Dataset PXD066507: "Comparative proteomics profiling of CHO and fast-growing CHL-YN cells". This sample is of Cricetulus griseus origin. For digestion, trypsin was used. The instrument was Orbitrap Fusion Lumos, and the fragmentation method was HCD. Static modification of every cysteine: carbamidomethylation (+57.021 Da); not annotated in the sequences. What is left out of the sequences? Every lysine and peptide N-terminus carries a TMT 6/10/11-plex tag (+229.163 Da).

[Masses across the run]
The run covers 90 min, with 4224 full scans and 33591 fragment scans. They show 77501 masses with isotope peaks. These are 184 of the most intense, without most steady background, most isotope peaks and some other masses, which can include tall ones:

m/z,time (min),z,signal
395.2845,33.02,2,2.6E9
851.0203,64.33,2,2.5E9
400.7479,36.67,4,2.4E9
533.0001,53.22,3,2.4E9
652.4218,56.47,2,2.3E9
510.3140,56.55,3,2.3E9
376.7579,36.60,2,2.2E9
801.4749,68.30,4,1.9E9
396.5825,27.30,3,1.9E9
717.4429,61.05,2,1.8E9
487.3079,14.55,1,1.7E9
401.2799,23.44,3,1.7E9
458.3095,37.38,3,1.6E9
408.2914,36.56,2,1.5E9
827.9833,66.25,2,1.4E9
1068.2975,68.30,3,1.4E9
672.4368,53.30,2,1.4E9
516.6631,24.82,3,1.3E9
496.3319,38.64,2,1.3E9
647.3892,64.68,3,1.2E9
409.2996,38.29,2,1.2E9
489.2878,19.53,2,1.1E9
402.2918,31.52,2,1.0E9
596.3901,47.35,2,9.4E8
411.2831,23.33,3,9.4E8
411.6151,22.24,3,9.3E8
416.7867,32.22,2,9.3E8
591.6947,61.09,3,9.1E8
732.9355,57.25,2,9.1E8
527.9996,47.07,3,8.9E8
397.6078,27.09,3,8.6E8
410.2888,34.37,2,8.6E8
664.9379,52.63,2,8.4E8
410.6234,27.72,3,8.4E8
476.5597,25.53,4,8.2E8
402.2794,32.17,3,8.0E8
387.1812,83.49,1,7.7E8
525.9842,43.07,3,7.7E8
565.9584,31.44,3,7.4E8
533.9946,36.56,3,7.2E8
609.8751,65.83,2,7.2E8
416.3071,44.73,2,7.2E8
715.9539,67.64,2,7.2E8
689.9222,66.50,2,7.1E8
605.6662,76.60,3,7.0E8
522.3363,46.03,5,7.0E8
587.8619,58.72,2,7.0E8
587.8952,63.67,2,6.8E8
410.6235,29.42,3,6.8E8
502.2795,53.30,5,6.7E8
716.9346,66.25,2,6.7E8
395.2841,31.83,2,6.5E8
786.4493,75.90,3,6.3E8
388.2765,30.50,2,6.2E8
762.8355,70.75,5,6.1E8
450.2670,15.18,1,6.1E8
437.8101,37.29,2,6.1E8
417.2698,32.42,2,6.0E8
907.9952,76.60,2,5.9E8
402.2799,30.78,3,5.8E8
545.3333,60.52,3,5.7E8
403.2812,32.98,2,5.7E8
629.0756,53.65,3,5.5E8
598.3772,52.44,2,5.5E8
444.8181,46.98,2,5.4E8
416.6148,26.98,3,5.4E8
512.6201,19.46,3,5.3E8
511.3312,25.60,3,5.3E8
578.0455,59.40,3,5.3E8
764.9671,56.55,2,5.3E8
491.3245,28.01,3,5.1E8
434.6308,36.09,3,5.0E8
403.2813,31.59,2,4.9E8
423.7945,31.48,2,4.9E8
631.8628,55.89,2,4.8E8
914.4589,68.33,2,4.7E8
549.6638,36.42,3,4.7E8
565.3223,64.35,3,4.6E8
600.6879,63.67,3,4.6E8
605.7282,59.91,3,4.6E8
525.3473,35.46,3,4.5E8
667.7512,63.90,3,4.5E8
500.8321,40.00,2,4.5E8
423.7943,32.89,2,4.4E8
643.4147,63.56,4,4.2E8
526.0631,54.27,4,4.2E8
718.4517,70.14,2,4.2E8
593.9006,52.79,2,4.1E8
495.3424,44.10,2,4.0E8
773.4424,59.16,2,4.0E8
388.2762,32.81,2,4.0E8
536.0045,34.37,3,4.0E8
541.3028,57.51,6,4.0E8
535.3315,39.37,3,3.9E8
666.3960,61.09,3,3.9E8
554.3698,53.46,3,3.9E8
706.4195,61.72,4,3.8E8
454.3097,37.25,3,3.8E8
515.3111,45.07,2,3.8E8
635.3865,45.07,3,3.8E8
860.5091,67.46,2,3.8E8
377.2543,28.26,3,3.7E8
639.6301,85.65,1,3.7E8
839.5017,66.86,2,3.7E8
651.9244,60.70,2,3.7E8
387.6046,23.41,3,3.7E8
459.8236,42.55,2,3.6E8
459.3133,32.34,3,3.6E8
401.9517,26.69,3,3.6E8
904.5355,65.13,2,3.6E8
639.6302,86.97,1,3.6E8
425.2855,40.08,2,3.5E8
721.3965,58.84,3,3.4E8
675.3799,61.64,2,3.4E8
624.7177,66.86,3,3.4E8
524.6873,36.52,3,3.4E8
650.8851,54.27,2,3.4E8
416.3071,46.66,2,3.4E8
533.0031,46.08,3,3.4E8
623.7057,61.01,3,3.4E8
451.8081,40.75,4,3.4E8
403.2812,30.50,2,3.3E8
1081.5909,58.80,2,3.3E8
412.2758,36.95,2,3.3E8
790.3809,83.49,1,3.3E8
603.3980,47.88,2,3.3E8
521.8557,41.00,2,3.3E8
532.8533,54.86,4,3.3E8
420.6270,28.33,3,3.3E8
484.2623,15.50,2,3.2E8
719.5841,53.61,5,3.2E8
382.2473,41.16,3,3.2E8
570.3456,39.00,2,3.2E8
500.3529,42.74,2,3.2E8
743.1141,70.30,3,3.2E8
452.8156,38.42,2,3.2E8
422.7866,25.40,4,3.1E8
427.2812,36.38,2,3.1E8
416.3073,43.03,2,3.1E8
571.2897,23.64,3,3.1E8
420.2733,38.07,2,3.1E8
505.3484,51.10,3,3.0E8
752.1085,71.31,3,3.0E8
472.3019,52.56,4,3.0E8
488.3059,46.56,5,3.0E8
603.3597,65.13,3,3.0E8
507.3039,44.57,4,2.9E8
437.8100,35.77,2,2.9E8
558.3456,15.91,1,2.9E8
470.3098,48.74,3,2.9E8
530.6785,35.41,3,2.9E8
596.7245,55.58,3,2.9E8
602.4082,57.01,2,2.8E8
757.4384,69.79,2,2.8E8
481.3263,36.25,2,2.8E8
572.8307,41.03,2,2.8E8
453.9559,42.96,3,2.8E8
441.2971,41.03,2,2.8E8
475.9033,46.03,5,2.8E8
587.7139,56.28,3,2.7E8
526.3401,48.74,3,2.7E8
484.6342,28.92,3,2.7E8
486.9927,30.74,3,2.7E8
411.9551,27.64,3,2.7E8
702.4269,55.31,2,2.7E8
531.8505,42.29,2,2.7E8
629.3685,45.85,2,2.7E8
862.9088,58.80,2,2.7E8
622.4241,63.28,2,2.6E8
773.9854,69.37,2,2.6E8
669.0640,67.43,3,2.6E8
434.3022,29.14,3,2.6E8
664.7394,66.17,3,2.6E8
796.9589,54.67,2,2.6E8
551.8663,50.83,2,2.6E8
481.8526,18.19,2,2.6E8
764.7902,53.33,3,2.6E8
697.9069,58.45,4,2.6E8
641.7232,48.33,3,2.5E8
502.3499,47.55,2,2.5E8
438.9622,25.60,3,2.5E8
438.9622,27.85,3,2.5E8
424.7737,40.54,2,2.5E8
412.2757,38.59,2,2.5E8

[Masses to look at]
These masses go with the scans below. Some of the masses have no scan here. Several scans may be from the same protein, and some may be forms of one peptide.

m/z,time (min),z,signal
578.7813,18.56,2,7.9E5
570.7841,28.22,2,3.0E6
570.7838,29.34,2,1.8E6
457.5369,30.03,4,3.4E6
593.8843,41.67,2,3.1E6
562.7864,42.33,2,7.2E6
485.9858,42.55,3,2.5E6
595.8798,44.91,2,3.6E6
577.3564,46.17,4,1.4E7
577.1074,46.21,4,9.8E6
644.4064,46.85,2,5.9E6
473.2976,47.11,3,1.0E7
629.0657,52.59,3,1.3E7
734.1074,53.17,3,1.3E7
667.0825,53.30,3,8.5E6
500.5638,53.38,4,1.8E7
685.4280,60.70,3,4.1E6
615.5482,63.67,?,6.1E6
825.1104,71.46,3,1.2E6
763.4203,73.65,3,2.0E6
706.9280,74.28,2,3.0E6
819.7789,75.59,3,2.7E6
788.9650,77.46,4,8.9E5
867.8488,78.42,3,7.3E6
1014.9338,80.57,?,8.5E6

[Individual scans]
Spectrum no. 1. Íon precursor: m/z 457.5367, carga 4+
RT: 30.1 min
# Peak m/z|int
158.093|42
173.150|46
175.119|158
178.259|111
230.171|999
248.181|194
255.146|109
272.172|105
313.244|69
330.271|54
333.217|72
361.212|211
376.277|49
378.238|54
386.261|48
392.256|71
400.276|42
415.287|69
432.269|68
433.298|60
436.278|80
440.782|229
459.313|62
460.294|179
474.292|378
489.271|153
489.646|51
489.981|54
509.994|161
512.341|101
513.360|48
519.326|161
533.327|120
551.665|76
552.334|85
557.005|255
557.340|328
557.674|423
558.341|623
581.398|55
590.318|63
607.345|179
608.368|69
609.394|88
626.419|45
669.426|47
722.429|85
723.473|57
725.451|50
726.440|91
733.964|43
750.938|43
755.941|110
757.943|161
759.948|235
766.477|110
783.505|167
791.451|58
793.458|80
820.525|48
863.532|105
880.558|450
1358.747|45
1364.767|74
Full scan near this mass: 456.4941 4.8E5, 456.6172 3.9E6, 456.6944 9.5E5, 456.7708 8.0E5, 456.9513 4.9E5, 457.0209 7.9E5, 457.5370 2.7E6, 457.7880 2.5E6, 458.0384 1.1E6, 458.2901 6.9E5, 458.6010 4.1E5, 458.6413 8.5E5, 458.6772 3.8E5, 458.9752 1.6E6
Fragment assignments: 175.119 y1, 272.172 y2, 783.505 y5, 392.256 y5^2, 880.558 y6, 440.782 y6^2, 733.964 y9^2, 489.646 y9^3, 361.212 b1, 489.271 b2, 590.318 b3, 474.292 b4^2, 519.326 b8^3, 158.093 y1-NH3, 255.146 y2-NH3, 669.426 y4-NH3, 766.477 y5-NH3, 863.532 y6-NH3, 432.269 y6-NH3^2, 725.451 y9-NH3^2, 333.217 a1, 512.341 internal-PGK, 609.394 internal-KPPG, 230.171 whole tag, 489.981 y9^3 isotope
Match: MQTKPPGKPR
Confidence: firm

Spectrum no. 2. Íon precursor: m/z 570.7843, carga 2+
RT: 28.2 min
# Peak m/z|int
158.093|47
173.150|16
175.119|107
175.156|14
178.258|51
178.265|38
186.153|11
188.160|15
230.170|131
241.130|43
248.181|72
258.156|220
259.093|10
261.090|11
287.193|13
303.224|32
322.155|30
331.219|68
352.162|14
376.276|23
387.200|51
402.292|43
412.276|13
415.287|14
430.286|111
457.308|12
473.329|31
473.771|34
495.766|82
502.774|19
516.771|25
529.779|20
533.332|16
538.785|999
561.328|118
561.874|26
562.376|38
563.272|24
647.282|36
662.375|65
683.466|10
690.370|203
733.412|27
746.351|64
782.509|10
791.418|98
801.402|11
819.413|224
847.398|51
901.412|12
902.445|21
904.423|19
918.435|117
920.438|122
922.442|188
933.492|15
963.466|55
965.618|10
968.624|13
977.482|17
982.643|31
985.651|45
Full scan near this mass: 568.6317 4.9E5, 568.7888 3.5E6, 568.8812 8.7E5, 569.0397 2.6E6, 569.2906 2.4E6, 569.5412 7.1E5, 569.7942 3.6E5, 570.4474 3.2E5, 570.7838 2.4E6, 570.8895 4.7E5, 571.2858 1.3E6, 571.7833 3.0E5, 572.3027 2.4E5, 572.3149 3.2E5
Fragment assignments: 175.119 y1, 322.155 y2, 331.219 b1, 430.286 b2, 561.328 b3, 690.370 b4, 819.413 b5, 158.093 y1-NH3, 258.156 y2-CH4SO, 387.200 y3-CH4SO, 647.282 y5-CH4SO, 746.351 y6-CH4SO, 412.276 b2-H2O, 801.402 b5-H2O, 902.445 b6-CH4SO, 303.224 a1, 402.292 a2, 533.332 a3, 662.375 a4, 791.418 a5, 538.785 p-CH4SO^2, 230.170 whole tag
Match: TVMEEM[+15.9949]R
Confidence: firm

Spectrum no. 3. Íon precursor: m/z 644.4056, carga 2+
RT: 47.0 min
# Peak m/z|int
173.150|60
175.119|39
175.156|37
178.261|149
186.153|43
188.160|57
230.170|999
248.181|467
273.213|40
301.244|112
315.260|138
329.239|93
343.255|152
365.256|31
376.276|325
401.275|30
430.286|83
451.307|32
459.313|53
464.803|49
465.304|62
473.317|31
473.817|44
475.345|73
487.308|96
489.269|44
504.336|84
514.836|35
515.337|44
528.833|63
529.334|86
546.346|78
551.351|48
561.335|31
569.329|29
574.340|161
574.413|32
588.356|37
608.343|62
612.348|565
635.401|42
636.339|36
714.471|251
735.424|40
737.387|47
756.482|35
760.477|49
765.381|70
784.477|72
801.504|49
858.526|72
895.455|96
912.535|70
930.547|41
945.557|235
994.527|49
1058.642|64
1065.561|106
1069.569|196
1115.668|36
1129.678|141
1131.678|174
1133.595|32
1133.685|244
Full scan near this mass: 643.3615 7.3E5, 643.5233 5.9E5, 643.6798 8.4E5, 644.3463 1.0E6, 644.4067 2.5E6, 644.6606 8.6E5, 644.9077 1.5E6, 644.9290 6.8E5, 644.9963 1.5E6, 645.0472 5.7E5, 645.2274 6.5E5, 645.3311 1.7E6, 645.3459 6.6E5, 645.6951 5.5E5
Fragment assignments: 376.276 y1, 504.336 y2, 714.471 y4, 801.504 y5, 858.526 y6, 945.557 y7, 343.255 b1, 430.286 b2, 487.308 b3, 574.340 b4, 784.477 b6, 912.535 b7, 315.260 a1, 459.313 a3, 546.346 a4, 756.482 a6, 635.401 p-H2O^2, 230.170 whole tag
Match: ISGSPLQK
Confidence: firm

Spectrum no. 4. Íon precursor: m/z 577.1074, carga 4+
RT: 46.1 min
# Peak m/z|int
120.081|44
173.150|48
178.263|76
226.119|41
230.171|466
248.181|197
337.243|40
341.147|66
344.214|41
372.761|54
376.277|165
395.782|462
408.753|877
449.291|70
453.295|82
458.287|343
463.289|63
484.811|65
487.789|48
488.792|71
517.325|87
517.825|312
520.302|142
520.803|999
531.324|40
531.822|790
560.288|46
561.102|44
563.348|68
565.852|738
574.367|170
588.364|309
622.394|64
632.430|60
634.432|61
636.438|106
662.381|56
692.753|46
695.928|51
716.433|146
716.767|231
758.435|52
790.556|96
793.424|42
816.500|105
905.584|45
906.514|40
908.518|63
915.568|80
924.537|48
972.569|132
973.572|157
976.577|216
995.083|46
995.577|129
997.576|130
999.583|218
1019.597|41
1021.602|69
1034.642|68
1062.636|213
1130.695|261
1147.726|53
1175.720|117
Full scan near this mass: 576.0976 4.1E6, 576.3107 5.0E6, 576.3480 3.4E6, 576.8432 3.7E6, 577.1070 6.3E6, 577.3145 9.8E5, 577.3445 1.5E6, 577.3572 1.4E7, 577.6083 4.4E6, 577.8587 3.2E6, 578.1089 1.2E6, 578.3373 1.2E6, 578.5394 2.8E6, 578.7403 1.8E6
Fragment assignments: 376.277 y1, 790.556 y3, 395.782 y3^2, 905.584 y4, 453.295 y4^2, 517.325 y5^2, 1130.695 y6, 565.852 y6^2, 622.394 y7^2, 695.928 y8^2, 344.214 b1, 816.500 b3, 408.753 b3^2, 915.568 b4, 458.287 b4^2, 1062.636 b5, 531.822 b5^2, 1175.720 b6, 588.364 b6^2, 758.435 b9^2, 1034.642 a5, 1147.726 a6, 226.119 internal-PQ, 341.147 internal-PQD, 120.081 Imm-F, 230.171 whole tag
Match: NKDVFIPQDGKK
Confidence: firm

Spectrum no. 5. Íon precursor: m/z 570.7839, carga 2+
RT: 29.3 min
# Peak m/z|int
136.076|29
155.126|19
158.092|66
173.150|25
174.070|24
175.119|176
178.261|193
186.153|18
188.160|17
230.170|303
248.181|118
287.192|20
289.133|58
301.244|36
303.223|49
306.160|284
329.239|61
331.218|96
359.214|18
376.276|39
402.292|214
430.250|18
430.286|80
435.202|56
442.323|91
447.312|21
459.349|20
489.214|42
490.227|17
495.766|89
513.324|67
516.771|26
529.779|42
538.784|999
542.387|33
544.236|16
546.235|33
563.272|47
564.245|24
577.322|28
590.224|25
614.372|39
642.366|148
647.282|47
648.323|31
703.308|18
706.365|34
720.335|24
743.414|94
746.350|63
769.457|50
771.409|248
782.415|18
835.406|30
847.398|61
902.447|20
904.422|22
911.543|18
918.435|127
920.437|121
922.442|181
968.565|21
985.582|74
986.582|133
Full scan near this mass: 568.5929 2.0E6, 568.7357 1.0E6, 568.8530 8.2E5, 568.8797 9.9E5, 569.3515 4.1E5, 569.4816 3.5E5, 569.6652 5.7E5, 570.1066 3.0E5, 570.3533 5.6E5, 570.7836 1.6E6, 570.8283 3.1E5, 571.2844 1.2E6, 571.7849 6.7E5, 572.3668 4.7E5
The same precursor as scan 2. A modification may sit on another residue here, which would move the fragments between the two sites. Shared peaks include scan 2's b1, b2 and y1.
Fragment assignments: 175.119 y1, 306.160 y2, 435.202 y3, 564.245 y4, 331.218 b1, 430.286 b2, 577.322 b3, 706.365 b4, 835.406 b5, 158.092 y1-NH3, 289.133 y2-NH3, 546.235 y4-H2O, 647.282 y5-CH4SO, 746.350 y6-CH4SO, 513.324 b3-CH4SO, 642.366 b4-CH4SO, 771.409 b5-CH4SO, 902.447 b6-CH4SO, 303.223 a1, 402.292 a2, 538.784 p-CH4SO^2, 230.170 whole tag
Match: TVM[+15.9949]EEMR
Confidence: firm

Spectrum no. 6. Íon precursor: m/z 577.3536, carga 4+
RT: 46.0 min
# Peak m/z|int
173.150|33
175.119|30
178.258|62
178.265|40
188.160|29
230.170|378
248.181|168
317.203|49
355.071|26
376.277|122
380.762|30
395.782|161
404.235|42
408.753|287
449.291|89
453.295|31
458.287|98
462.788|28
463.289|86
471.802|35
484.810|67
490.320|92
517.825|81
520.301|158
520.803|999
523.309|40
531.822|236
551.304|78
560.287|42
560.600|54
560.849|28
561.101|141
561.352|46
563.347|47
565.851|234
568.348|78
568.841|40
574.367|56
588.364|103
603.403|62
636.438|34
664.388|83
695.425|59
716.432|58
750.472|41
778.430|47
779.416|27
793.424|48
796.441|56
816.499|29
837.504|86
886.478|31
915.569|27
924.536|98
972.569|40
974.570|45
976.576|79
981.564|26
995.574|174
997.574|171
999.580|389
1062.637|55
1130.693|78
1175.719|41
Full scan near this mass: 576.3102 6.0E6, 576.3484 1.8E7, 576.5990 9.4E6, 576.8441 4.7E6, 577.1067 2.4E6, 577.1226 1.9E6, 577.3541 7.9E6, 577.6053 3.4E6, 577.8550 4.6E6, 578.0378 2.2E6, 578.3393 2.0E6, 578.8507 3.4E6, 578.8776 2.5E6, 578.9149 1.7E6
Fragment assignments: 376.277 y1, 395.782 y3^2, 453.295 y4^2, 1130.693 y6, 565.851 y6^2, 816.499 b3, 408.753 b3^2, 915.569 b4, 458.287 b4^2, 1062.637 b5, 531.822 b5^2, 1175.719 b6, 588.364 b6^2, 523.309 b5-NH3^2, 778.430 b10-NH3^2, 230.170 whole tag
Match: NKDVFIPQDGKK via the M+1 peak
Confidence: fair
Close rivals: NKDVFIPQ[+0.9840]DGKK - speculative
Deamidation and a 13C precursor both add about 1 Da.

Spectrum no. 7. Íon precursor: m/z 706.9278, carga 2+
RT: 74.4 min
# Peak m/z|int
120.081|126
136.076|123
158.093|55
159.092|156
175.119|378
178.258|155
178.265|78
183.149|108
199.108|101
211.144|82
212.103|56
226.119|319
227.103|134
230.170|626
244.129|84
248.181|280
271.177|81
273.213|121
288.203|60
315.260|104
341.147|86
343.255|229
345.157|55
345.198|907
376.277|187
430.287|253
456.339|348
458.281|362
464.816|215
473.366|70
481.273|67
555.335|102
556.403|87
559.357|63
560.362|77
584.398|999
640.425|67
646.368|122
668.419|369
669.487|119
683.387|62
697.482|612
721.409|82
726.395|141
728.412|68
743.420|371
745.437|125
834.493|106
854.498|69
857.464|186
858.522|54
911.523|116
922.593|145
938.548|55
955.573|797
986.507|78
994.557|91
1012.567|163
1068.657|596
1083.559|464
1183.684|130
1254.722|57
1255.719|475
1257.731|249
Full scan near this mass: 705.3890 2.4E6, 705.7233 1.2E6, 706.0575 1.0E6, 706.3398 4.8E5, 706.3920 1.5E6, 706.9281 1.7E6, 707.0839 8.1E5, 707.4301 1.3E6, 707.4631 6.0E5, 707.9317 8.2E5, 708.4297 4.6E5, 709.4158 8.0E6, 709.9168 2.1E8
Fragment assignments: 175.119 y1, 288.203 y2, 559.357 y5, 745.437 y6, 858.522 y7, 955.573 y8, 1068.657 y9, 345.198 b1, 458.281 b2, 555.335 b3, 668.419 b4, 854.498 b5, 911.523 b6, 1012.567 b7, 158.093 y1-NH3, 271.177 y2-NH3, 728.412 y6-NH3, 938.548 y8-NH3, 994.557 b7-H2O, 430.287 a2, 640.425 a4, 345.157 internal-WGT, 159.092 Imm-W, 230.170 whole tag
Match: DIPIWGTLIR
Confidence: firm
Looks chimeric with: LIQIPQLPENPPNFLR (3+), giving 456.339 b2, 584.398 b3, 646.368 y5, 697.482 b4, 743.420 y6, 857.464 y7, 922.593 b6, 986.507 y8, 1083.559 y9

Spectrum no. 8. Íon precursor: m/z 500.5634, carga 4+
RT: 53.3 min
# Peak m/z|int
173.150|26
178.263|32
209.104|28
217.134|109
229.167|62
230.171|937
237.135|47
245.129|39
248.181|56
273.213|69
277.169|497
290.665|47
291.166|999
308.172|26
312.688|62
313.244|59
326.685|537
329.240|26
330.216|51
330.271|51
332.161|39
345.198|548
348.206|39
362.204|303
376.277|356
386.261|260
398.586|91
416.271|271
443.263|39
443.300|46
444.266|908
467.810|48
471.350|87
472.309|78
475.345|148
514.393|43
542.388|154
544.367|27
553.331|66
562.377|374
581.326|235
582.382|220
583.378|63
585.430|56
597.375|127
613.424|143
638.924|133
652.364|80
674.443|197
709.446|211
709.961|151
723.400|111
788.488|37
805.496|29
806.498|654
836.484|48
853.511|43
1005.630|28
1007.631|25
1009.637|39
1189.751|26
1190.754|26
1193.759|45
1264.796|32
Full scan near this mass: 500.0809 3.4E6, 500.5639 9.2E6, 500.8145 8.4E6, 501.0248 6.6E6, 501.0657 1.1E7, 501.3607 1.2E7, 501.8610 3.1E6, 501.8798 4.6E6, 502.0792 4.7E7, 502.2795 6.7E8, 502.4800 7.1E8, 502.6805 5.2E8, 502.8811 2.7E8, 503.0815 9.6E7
Fragment assignments: 376.277 y1, 475.345 y2, 562.377 y3, 709.446 y4, 806.498 y5, 582.382 y6^2, 638.924 y7^2, 674.443 y8^2, 709.961 y9^2, 345.198 b1, 444.266 b2, 581.326 b3, 291.166 b3^2, 652.364 b4, 326.685 b4^2, 723.400 b5, 362.204 b5^2, 836.484 b6, 597.375 b7^2, 398.586 b7^3, 544.367 y3-H2O, 788.488 y5-H2O, 416.271 a2, 553.331 a3, 209.104 internal-HA, 217.134 internal-PF-CO, 237.135 internal-VH, 245.129 internal-PF, 308.172 internal-VHA, 332.161 internal-PFS, 471.350 internal-LK, 542.388 internal-ALK, 613.424 internal-AALK, 230.171 whole tag
Match: DVHAALKPFSVK
Confidence: firm

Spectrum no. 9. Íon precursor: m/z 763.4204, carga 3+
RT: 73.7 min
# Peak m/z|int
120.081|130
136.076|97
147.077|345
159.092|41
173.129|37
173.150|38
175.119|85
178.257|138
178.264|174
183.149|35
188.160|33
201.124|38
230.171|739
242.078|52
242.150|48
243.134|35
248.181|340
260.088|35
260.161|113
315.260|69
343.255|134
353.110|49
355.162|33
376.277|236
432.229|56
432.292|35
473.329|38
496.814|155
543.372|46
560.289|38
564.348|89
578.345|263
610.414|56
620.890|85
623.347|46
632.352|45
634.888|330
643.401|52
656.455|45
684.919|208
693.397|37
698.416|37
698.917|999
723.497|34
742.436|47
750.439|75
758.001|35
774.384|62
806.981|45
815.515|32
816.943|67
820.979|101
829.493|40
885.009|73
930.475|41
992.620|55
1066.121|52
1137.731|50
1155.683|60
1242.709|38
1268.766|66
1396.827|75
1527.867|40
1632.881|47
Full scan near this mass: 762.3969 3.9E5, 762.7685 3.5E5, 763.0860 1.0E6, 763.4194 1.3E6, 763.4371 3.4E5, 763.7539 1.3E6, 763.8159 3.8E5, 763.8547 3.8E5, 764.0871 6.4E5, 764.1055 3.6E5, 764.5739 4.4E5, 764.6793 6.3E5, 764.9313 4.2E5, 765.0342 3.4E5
Fragment assignments: 147.077 y1, 260.161 y2, 343.255 b1, 432.292 b3^2, 992.620 b4, 496.814 b4^2, 1155.683 b5, 578.345 b5^2, 1268.766 b6, 634.888 b6^2, 1396.827 b7, 698.917 b7^2, 1527.867 b8, 820.979 b9^2, 885.009 b10^2, 242.150 y2-H2O, 243.134 y2-NH3, 315.260 a1, 173.129 internal-SL-CO, 201.124 internal-SL, 242.078 internal-N[+0.9840]GS-H2O, 260.088 internal-N[+0.9840]GS, 136.076 Imm-Y, 230.171 whole tag
Match: LYKEYLQMLQN[+0.9840]GSLQ via the M+1 peak
Confidence: good

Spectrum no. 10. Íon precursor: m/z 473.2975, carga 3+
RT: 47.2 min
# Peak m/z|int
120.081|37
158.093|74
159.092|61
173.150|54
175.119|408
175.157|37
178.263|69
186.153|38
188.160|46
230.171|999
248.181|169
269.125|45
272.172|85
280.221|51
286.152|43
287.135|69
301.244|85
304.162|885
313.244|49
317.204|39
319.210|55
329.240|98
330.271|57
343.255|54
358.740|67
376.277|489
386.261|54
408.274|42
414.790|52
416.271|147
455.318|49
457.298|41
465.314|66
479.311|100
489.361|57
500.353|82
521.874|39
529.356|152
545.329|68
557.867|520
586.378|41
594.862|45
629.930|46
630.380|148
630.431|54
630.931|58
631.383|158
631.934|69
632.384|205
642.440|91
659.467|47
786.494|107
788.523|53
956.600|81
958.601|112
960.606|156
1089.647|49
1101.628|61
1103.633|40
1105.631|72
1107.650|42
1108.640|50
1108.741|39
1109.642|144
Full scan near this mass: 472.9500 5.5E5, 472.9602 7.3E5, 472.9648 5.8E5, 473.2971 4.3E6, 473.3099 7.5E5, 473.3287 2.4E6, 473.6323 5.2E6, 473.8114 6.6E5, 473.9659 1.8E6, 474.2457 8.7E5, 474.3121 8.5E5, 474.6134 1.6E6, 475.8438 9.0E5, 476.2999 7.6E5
Fragment assignments: 175.119 y1, 304.162 y2, 1089.647 y7, 545.329 y7^2, 329.240 b1, 416.271 b2, 529.356 b3, 642.440 b4, 500.353 b5^2, 557.867 b6^2, 158.093 y1-NH3, 286.152 y2-H2O, 287.135 y2-NH3, 301.244 a1, 586.378 internal-LKD, 230.171 whole tag
Match: VSLLKDER
Confidence: firm

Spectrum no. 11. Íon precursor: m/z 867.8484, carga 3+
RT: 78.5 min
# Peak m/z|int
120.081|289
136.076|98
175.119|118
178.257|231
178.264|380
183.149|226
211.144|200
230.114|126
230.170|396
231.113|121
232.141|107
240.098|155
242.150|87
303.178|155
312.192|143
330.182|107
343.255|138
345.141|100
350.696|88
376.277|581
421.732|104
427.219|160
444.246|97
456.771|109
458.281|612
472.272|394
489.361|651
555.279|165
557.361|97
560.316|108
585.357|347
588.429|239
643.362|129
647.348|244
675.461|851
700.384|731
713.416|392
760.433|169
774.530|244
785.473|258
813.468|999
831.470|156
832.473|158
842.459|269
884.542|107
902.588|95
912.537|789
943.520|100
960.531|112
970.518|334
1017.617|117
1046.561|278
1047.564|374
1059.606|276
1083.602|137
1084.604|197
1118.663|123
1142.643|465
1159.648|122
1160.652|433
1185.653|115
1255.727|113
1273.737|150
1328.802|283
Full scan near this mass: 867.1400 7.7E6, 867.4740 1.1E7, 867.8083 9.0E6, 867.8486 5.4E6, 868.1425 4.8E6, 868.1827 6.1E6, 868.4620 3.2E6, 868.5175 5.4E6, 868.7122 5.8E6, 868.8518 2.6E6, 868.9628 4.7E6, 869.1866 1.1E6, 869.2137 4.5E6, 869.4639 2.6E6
Fragment assignments: 376.277 y1, 489.361 y2, 588.429 y3, 675.461 y4, 774.530 y5, 902.588 y6, 1017.617 y7, 1118.663 y8, 1328.802 y10, 343.255 b1, 458.281 b2, 643.362 b4, 700.384 b5, 813.468 b6, 912.537 b7, 1059.606 b8, 1160.652 b9, 1273.737 b10, 1142.643 b9-H2O, 1255.727 b10-H2O, 785.473 a6, 884.542 a7, 183.149 internal-LP-CO, 211.144 internal-LP, 312.192 internal-TLP, 345.141 internal-TDQ, 427.219 internal-PLTD, 555.279 internal-PLTDQ, 120.081 Imm-F, 230.170 whole tag
Match: LN[+0.9840]GQGLVFTLPLTDQVSVIK
Confidence: firm

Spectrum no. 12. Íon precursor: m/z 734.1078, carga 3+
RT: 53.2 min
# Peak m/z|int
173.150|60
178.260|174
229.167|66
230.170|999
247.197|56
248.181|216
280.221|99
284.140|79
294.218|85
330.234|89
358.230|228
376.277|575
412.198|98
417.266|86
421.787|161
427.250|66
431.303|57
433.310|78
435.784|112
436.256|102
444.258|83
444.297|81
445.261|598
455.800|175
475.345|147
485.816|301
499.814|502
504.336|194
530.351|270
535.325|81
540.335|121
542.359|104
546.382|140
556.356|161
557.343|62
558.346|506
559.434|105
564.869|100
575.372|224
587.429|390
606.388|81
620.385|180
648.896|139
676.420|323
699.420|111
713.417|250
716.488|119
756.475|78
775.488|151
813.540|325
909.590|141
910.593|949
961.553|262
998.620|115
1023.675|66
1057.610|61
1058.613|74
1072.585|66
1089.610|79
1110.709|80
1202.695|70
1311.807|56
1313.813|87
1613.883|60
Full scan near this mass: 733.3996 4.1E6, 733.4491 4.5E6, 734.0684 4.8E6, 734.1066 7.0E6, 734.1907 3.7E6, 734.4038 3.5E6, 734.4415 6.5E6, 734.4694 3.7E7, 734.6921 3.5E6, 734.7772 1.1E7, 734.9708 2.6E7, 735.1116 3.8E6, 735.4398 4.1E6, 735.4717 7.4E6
Fragment assignments: 376.277 y1, 504.336 y2, 575.372 y3, 676.420 y4, 775.488 y5, 961.553 y7, 1089.610 y8, 1202.695 y9, 1613.883 y12, 587.429 b1, 294.218 b1^2, 435.784 b3^2, 998.620 b4, 499.814 b4^2, 556.356 b5^2, 620.385 b6^2, 648.896 b7^2, 713.417 b8^2, 558.346 y3-NH3, 444.258 y6-NH3^2, 1072.585 y8-NH3, 559.434 a1, 412.198 internal-PWQ, 230.170 whole tag
Match: KPWQLQGEVTAQK
Confidence: firm
Looks chimeric with: QSLPPGLAVK (2+), giving 445.261 b2, 475.345 y2, 546.382 y3, 716.488 y5, 813.540 y6, 910.593 y7, 1023.675 y8, 1110.709 y9

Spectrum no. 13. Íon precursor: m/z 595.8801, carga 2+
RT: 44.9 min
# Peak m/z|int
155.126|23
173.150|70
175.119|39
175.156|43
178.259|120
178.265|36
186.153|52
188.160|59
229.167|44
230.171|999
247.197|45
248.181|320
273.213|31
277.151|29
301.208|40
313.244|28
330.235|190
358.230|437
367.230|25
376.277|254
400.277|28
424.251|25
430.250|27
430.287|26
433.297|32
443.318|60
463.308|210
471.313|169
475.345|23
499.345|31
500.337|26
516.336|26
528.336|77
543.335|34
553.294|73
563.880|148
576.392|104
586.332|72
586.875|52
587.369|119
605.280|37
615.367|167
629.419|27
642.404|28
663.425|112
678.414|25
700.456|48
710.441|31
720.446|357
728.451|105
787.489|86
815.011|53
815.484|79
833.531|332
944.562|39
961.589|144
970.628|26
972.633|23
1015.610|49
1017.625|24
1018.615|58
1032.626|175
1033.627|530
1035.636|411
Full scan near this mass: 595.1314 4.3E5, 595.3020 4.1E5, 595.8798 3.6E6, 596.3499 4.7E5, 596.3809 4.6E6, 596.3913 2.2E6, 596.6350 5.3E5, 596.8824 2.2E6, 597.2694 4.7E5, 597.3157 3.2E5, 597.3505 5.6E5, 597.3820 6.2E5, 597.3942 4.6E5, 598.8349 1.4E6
Fragment assignments: 376.277 y1, 463.308 y2, 576.392 y3, 663.425 y4, 720.446 y5, 833.531 y6, 358.230 b1, 471.313 b2, 528.336 b3, 615.367 b4, 728.451 b5, 815.484 b6, 710.441 b5-H2O, 330.235 a1, 443.318 a2, 500.337 a3, 700.456 a5, 787.489 a6, 586.875 p-H2O^2, 587.369 p-NH3^2, 230.171 whole tag
Match: QLGSLSK
Confidence: firm

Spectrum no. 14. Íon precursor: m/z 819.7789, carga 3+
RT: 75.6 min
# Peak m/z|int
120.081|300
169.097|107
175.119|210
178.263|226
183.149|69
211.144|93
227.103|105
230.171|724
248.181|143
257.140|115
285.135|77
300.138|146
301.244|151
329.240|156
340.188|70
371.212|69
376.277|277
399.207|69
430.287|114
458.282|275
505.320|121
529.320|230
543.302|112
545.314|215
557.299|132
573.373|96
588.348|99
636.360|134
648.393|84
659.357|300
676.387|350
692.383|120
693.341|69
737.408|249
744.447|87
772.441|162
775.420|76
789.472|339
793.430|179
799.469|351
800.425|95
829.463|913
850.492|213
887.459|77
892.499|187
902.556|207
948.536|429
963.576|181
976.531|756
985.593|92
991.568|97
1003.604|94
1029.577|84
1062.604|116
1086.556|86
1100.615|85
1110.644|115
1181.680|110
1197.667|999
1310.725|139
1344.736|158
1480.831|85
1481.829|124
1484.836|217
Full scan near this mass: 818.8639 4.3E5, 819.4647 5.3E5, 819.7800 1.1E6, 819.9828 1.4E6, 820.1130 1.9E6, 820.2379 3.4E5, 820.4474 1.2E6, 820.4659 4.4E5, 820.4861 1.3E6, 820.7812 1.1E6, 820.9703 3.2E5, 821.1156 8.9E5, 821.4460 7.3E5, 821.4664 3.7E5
Fragment assignments: 175.119 y1, 573.373 y5, 799.469 y7, 1029.577 y9, 1100.615 y10, 1197.667 y11, 1344.736 y12, 430.287 b2, 545.314 b3, 659.357 b4, 772.441 b5, 829.463 b6, 976.531 b7, 557.299 b8^2, 744.447 a5, 948.536 a7, 300.138 internal-PAM, 340.188 internal-PEI, 399.207 internal-PAMV, 120.081 Imm-F, 230.171 whole tag
Match: SLDNLGFHFPAMVPEITAIR
Confidence: firm

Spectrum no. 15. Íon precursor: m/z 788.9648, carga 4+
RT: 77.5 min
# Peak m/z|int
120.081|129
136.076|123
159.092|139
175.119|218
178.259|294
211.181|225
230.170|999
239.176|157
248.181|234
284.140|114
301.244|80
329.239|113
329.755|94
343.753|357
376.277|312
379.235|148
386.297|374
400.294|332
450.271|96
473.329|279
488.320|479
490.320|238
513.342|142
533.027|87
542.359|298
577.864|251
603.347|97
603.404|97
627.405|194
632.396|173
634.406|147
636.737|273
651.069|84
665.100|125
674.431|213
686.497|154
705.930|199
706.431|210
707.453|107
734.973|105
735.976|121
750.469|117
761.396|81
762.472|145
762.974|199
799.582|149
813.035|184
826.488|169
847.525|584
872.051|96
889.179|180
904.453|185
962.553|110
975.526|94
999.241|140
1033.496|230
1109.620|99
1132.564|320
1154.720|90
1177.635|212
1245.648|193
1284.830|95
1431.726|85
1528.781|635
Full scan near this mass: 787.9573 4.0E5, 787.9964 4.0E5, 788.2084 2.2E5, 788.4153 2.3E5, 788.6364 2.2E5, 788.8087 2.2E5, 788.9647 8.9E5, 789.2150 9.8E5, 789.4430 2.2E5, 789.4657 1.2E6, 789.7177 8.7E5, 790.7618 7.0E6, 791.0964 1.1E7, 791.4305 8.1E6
Fragment assignments: 175.119 y1, 488.320 y4, 603.347 y5, 904.453 y7, 1033.496 y8, 1132.564 y9, 1245.648 y10, 1431.726 y11, 1528.781 y12, 1177.635 y17^2, 329.239 b1, 686.497 b2, 343.753 b2^2, 799.582 b3, 400.294 b3^2, 513.342 b5^2, 1154.720 b6, 577.864 b6^2, 634.406 b7^2, 813.035 b8^2, 542.359 b8^3, 636.737 b10^3, 674.431 b11^3, 707.453 b12^3, 750.469 b13^3, 889.179 b16^3, 301.244 a1, 284.140 internal-PW, 826.488 internal-PEELK, 159.092 Imm-W, 230.170 whole tag
Match: VKIPEELKPWLVEDWDLVTR
Confidence: firm

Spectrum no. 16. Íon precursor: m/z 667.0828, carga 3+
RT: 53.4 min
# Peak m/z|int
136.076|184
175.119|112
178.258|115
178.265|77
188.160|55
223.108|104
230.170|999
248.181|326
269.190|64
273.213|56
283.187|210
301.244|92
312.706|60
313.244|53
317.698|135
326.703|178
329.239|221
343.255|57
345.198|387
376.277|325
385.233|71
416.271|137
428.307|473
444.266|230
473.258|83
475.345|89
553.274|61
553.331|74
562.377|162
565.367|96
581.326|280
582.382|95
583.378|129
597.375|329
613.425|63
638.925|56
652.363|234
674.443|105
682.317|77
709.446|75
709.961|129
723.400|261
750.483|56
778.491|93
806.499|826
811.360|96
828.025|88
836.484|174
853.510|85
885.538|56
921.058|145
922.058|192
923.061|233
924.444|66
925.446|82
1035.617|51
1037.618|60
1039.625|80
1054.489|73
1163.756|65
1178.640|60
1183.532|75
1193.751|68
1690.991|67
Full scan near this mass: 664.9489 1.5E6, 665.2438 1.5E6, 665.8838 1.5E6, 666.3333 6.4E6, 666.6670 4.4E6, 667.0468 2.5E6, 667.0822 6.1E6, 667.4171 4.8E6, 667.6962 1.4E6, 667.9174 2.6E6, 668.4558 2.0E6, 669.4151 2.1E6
The same neutral mass as scan 8, at another charge and at about the same time. The peaks in common include scan 8's y2, y3, y4, y5, y6^2, y7^2, y8^2 and y9^2.
Fragment assignments: 376.277 y1, 475.345 y2, 562.377 y3, 709.446 y4, 806.499 y5, 1163.756 y6, 582.382 y6^2, 638.925 y7^2, 674.443 y8^2, 709.961 y9^2, 778.491 y10^2, 828.025 y11^2, 345.198 b1, 444.266 b2, 581.326 b3, 652.363 b4, 723.400 b5, 836.484 b6, 1193.751 b7, 597.375 b7^2, 416.271 a2, 553.331 a3, 613.425 internal-AALK, 230.170 whole tag
Match: DVHAALKPFSVK
Confidence: firm
Looks chimeric with: VVHSYEELEENYTR (3+), giving 175.119 y1, 428.307 b2, 553.274 y4, 565.367 b3, 682.317 y5, 811.360 y6, 924.444 y7

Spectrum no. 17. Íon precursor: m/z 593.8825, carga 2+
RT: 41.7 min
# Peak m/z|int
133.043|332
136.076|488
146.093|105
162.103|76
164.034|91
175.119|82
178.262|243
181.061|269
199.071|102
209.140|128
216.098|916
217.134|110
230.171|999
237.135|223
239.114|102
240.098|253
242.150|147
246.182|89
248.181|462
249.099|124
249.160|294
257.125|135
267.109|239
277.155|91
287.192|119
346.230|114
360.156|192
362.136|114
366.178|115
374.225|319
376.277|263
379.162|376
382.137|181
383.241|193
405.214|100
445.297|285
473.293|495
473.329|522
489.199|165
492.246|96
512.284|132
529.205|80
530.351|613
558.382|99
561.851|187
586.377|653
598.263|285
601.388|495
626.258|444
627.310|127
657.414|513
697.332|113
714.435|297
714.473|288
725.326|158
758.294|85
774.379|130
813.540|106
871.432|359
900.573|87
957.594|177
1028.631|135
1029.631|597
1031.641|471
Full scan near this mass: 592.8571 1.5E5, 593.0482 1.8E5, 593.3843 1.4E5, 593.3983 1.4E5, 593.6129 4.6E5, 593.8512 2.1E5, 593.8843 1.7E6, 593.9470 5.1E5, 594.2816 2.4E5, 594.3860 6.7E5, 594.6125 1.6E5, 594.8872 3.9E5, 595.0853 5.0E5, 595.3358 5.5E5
Fragment assignments: 376.277 y1, 473.329 y2, 530.351 y3, 601.388 y4, 714.473 y5, 813.540 y6, 900.573 y7, 287.192 b1, 374.225 b2, 473.293 b3, 586.377 b4, 657.414 b5, 714.435 b6, 346.230 a2, 445.297 a3, 558.382 a4, 242.150 internal-LAG, 230.171 whole tag
Match: GSVLAGPK
Confidence: firm

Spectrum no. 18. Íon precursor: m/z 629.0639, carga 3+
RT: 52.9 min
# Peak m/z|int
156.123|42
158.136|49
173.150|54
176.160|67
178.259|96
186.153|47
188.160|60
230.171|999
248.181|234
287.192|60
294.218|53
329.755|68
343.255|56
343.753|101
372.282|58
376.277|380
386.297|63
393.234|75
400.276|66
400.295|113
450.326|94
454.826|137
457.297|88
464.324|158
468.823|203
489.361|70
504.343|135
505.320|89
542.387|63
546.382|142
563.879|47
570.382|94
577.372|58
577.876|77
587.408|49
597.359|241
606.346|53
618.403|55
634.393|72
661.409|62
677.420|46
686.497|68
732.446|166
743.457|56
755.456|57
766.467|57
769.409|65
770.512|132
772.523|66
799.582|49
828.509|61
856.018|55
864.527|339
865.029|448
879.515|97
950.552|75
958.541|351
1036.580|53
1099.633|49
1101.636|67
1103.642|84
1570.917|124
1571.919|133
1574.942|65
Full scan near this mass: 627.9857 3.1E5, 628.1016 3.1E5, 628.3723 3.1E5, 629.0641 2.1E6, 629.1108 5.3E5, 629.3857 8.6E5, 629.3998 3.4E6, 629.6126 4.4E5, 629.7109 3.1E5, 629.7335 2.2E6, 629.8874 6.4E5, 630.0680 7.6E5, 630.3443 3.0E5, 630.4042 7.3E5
Fragment assignments: 376.277 y1, 505.320 y2, 618.403 y3, 732.446 y4, 958.541 y6, 743.457 y9^2, 287.192 b1, 400.276 b2, 457.297 b3, 570.382 b4, 464.324 b5^2, 577.372 b7^2, 634.393 b8^2, 755.456 b10^2, 372.282 a2, 542.387 a4, 230.171 whole tag, 577.876 b7^2 isotope
Match: GLGLKPENLEK
Confidence: firm
Looks chimeric with: KVIHAFADGLK (3+), giving 489.361 y2, 546.382 y3, 661.409 y4, 686.497 b2, 799.582 b3, 879.515 y6, 950.552 y7

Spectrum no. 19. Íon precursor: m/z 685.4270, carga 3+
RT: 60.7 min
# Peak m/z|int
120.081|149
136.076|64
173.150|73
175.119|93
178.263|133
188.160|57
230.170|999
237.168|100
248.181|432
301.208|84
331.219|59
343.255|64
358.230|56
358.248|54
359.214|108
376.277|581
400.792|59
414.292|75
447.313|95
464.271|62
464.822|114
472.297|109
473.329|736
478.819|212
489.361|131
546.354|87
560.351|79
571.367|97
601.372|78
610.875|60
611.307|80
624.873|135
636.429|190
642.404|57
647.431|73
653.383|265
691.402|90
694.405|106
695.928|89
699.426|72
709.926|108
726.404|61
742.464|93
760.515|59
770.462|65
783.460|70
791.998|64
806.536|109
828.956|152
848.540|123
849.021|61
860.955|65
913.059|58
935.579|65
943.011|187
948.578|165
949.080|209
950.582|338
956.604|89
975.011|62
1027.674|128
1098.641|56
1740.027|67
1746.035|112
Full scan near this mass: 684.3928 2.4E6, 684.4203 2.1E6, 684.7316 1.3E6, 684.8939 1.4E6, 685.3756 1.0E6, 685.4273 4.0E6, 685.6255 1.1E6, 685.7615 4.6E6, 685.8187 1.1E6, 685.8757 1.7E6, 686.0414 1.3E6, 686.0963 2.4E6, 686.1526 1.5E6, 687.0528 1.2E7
Fragment assignments: 376.277 y1, 489.361 y2, 636.429 y3, 806.536 y5, 935.579 y6, 1098.641 y7, 849.021 y10^2, 358.230 b1, 358.248 b2^2, 478.819 b4^2, 560.351 b5^2, 624.873 b6^2, 653.383 b7^2, 709.926 b8^2, 783.460 b9^2, 120.081 Imm-F, 136.076 Imm-Y, 230.170 whole tag
Match: QKLQYEGIFIK
Confidence: firm

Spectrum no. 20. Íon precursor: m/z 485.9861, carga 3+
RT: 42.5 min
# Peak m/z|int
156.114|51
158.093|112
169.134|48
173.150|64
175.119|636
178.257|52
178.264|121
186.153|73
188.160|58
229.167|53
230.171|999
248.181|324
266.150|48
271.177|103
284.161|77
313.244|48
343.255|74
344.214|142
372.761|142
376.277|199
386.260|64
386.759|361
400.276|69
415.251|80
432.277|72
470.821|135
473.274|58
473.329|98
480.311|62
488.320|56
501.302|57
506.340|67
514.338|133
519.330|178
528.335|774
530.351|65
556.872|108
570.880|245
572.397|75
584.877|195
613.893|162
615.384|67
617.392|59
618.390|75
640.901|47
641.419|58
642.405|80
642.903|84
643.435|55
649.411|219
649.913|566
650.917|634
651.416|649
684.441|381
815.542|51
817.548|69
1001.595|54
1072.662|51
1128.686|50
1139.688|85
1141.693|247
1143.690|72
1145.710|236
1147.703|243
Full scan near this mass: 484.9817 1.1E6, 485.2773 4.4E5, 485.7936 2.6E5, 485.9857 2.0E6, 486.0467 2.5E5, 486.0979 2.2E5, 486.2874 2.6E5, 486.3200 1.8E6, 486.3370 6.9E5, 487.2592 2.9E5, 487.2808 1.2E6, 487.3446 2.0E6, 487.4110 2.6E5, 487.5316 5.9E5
Fragment assignments: 175.119 y1, 488.320 y4, 684.441 y6, 556.872 y8^2, 344.214 b1, 415.251 b2, 386.759 b3^2, 528.335 b6^2, 584.877 b7^2, 641.419 b8^2, 158.093 y1-NH3, 271.177 y2-NH3, 519.330 b6-H2O^2, 480.311 p-NH3^3, 266.150 internal-PVS-H2O, 284.161 internal-PVS, 230.171 whole tag
Match: NAKPVSILR
Confidence: firm

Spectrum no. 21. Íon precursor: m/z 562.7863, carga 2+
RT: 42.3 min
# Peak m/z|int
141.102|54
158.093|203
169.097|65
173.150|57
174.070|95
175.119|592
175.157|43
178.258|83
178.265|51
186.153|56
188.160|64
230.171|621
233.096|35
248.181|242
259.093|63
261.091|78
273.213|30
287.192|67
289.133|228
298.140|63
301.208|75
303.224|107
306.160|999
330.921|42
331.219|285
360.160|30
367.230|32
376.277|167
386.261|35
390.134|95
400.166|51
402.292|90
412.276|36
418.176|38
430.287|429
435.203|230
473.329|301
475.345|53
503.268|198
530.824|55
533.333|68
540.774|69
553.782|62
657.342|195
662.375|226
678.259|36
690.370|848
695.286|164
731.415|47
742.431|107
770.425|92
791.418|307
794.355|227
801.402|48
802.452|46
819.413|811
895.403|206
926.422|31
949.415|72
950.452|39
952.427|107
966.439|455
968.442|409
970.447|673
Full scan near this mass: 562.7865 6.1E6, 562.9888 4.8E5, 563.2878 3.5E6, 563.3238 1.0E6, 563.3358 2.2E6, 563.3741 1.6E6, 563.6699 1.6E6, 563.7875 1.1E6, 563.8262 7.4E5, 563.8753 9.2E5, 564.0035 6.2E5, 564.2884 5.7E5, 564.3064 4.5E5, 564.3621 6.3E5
Compared with scan 5, this peptide measures about 16.00 Da lighter. The peaks in common include scan 5's b1, b2, y1, y2 and y3. Moved by the same mass: scan 5's b4 to 690.370, b5 to 819.413.
Fragment assignments: 175.119 y1, 306.160 y2, 435.203 y3, 695.286 y5, 794.355 y6, 331.219 b1, 430.287 b2, 690.370 b4, 819.413 b5, 950.452 b6, 158.093 y1-NH3, 289.133 y2-NH3, 418.176 y3-NH3, 678.259 y5-NH3, 412.276 b2-H2O, 801.402 b5-H2O, 303.224 a1, 402.292 a2, 533.333 a3, 662.375 a4, 791.418 a5, 553.782 p-H2O^2, 233.096 internal-ME-CO, 259.093 internal-EE, 261.091 internal-ME, 360.160 internal-VME, 390.134 internal-MEE, 230.171 whole tag
Match: TVMEEMR
Confidence: good

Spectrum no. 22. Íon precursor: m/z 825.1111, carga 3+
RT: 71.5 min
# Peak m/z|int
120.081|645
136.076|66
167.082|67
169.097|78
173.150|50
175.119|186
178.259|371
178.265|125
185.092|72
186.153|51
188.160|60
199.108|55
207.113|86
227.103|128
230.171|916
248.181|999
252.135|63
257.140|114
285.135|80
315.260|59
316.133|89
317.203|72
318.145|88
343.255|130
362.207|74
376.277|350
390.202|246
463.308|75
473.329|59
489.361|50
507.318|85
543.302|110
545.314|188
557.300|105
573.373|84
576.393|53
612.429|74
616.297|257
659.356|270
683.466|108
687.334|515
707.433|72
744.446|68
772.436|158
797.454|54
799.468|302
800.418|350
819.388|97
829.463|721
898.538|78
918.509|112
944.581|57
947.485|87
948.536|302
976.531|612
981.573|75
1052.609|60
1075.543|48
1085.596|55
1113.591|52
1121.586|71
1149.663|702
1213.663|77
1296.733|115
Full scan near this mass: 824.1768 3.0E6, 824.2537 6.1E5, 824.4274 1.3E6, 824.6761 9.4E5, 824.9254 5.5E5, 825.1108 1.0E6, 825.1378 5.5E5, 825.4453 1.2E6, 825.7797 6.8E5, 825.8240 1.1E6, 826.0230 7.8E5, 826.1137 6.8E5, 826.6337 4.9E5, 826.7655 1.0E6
Relative to scan 14, this peptide measures about 16.00 Da heavier. The peaks in common include that scan's b4, b5, b6, b7, b8^2, y1, y5 and y7. Shifted by that mass: scan 14's y11 to 1213.663.
Fragment assignments: 175.119 y1, 573.373 y5, 799.468 y7, 898.538 y8, 1213.663 y11, 317.203 b1, 545.314 b3, 659.356 b4, 772.436 b5, 829.463 b6, 976.531 b7, 1113.591 b8, 557.300 b8^2, 981.573 y9-CH4SO, 1052.609 y10-CH4SO, 1149.663 y11-CH4SO, 1296.733 y12-CH4SO, 744.446 a5, 948.536 a7, 1085.596 a8, 316.133 internal-PAM[+15.9949], 120.081 Imm-F, 230.171 whole tag
Match: SLDNLGFHFPAM[+15.9949]VPEITAIR
Confidence: firm

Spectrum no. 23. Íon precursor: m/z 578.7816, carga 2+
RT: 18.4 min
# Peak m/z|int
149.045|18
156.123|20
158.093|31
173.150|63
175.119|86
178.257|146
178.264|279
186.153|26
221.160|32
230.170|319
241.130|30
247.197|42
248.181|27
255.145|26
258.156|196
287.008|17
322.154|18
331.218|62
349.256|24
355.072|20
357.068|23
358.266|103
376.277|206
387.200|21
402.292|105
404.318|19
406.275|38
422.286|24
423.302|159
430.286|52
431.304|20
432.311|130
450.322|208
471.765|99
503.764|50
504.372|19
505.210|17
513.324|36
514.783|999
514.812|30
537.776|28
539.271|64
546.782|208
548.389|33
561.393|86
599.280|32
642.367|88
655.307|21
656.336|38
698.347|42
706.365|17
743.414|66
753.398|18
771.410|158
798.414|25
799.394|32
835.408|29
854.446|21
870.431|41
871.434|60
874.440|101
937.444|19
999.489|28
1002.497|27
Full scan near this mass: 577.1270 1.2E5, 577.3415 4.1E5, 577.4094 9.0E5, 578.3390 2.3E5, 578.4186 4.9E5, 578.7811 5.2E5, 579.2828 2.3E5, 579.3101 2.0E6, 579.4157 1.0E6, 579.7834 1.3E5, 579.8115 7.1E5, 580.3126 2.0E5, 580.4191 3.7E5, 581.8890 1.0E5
Compared with scan 2, the neutral mass is about 15.99 Da heavier. Recurring here: scan 2's b1, b2, y1 and y2. Shifted by that mass: scan 2's b4 to 706.365, b5 to 835.408.
Fragment assignments: 175.119 y1, 322.154 y2, 331.218 b1, 430.286 b2, 706.365 b4, 835.408 b5, 158.093 y1-NH3, 258.156 y2-CH4SO, 387.200 y3-CH4SO, 513.324 b3-CH4SO, 642.367 b4-CH4SO, 771.410 b5-CH4SO, 402.292 a2, 546.782 p-CH4SO^2, 230.170 whole tag
Match: TVM[+15.9949]EEM[+15.9949]R
Confidence: good

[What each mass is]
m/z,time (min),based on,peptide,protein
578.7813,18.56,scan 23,TVM[+15.9949]EEM[+15.9949]R,Cars1
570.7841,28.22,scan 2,TVMEEM[+15.9949]R,Cars1
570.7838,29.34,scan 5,TVM[+15.9949]EEMR,Cars1
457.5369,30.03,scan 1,MQTKPPGKPR,Mphosph10
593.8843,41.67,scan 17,GSVLAGPK,Wasf2
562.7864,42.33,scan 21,TVMEEMR,Cars1
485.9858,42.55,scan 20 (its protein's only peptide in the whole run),NAKPVSILR,Stk3 (rests on one peptide)
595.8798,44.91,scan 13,QLGSLSK,Wasf2
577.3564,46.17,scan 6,NKDVFIPQDGKK via the M+1 peak (uncertain),Cars1
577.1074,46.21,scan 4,NKDVFIPQDGKK,Cars1
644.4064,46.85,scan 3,ISGSPLQK,Mphosph10
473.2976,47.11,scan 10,VSLLKDER,Mphosph10
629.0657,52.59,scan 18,GLGLKPENLEK,Lysophosphatidylcholine acyltransferase 1 (A0A9J7FDL4)
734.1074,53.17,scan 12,KPWQLQGEVTAQK,Mphosph10
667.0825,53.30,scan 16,DVHAALKPFSVK,Cars1
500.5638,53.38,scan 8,DVHAALKPFSVK,Cars1
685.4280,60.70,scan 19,QKLQYEGIFIK,Sf3a1
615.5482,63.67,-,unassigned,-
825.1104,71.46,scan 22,SLDNLGFHFPAM[+15.9949]VPEITAIR,Plasmalemma vesicle-associated protein (A0A061IJG0)
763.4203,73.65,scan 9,LYKEYLQMLQN[+0.9840]GSLQ via the M+1 peak,Cars1
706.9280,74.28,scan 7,DIPIWGTLIR,Lysophosphatidylcholine acyltransferase 1 (A0A9J7FDL4)
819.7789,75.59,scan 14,SLDNLGFHFPAMVPEITAIR,Plasmalemma vesicle-associated protein (A0A061IJG0)
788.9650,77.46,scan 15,VKIPEELKPWLVEDWDLVTR,Morf4l2
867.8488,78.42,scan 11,LN[+0.9840]GQGLVFTLPLTDQVSVIK,Sf3a1
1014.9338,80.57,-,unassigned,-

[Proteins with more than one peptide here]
- Scans 1, 3, 10 and 12: 4 peptides of U3 small nucleolar ribonucleoprotein protein MPP10 (Mphosph10, A0A061IAD5). These scans cover residues 58-65, 189-198, 381-393 and 627-634 of its 680 residues.
- Scans 2, 4, 5, 6, 8, 9, 16, 21 and 23: 4 peptides of Cysteine--tRNA ligase, cytoplasmic (Cars1, A0A8C2MNF9). These scans cover residues 121-132, 211-222, 596-602 and 817-831 of its 831 residues.
- Scans 7 and 18: 2 peptides of Lysophosphatidylcholine acyltransferase 1 (LOC103161085, A0A9J7FDL4). These scans cover residues 159-168 and 340-350 of its 534 residues.
- Scans 11 and 19: 2 peptides of Splicing factor 3A subunit 1 (Sf3a1, G3I142). These scans cover residues 722-741 and 755-765 of its 793 residues.
- Scans 13 and 17: 2 peptides of Wiskott-Aldrich syndrome protein family member (Wasf2, A0A8C2QMD2). These scans cover residues 39-45 and 283-290 of its 496 residues.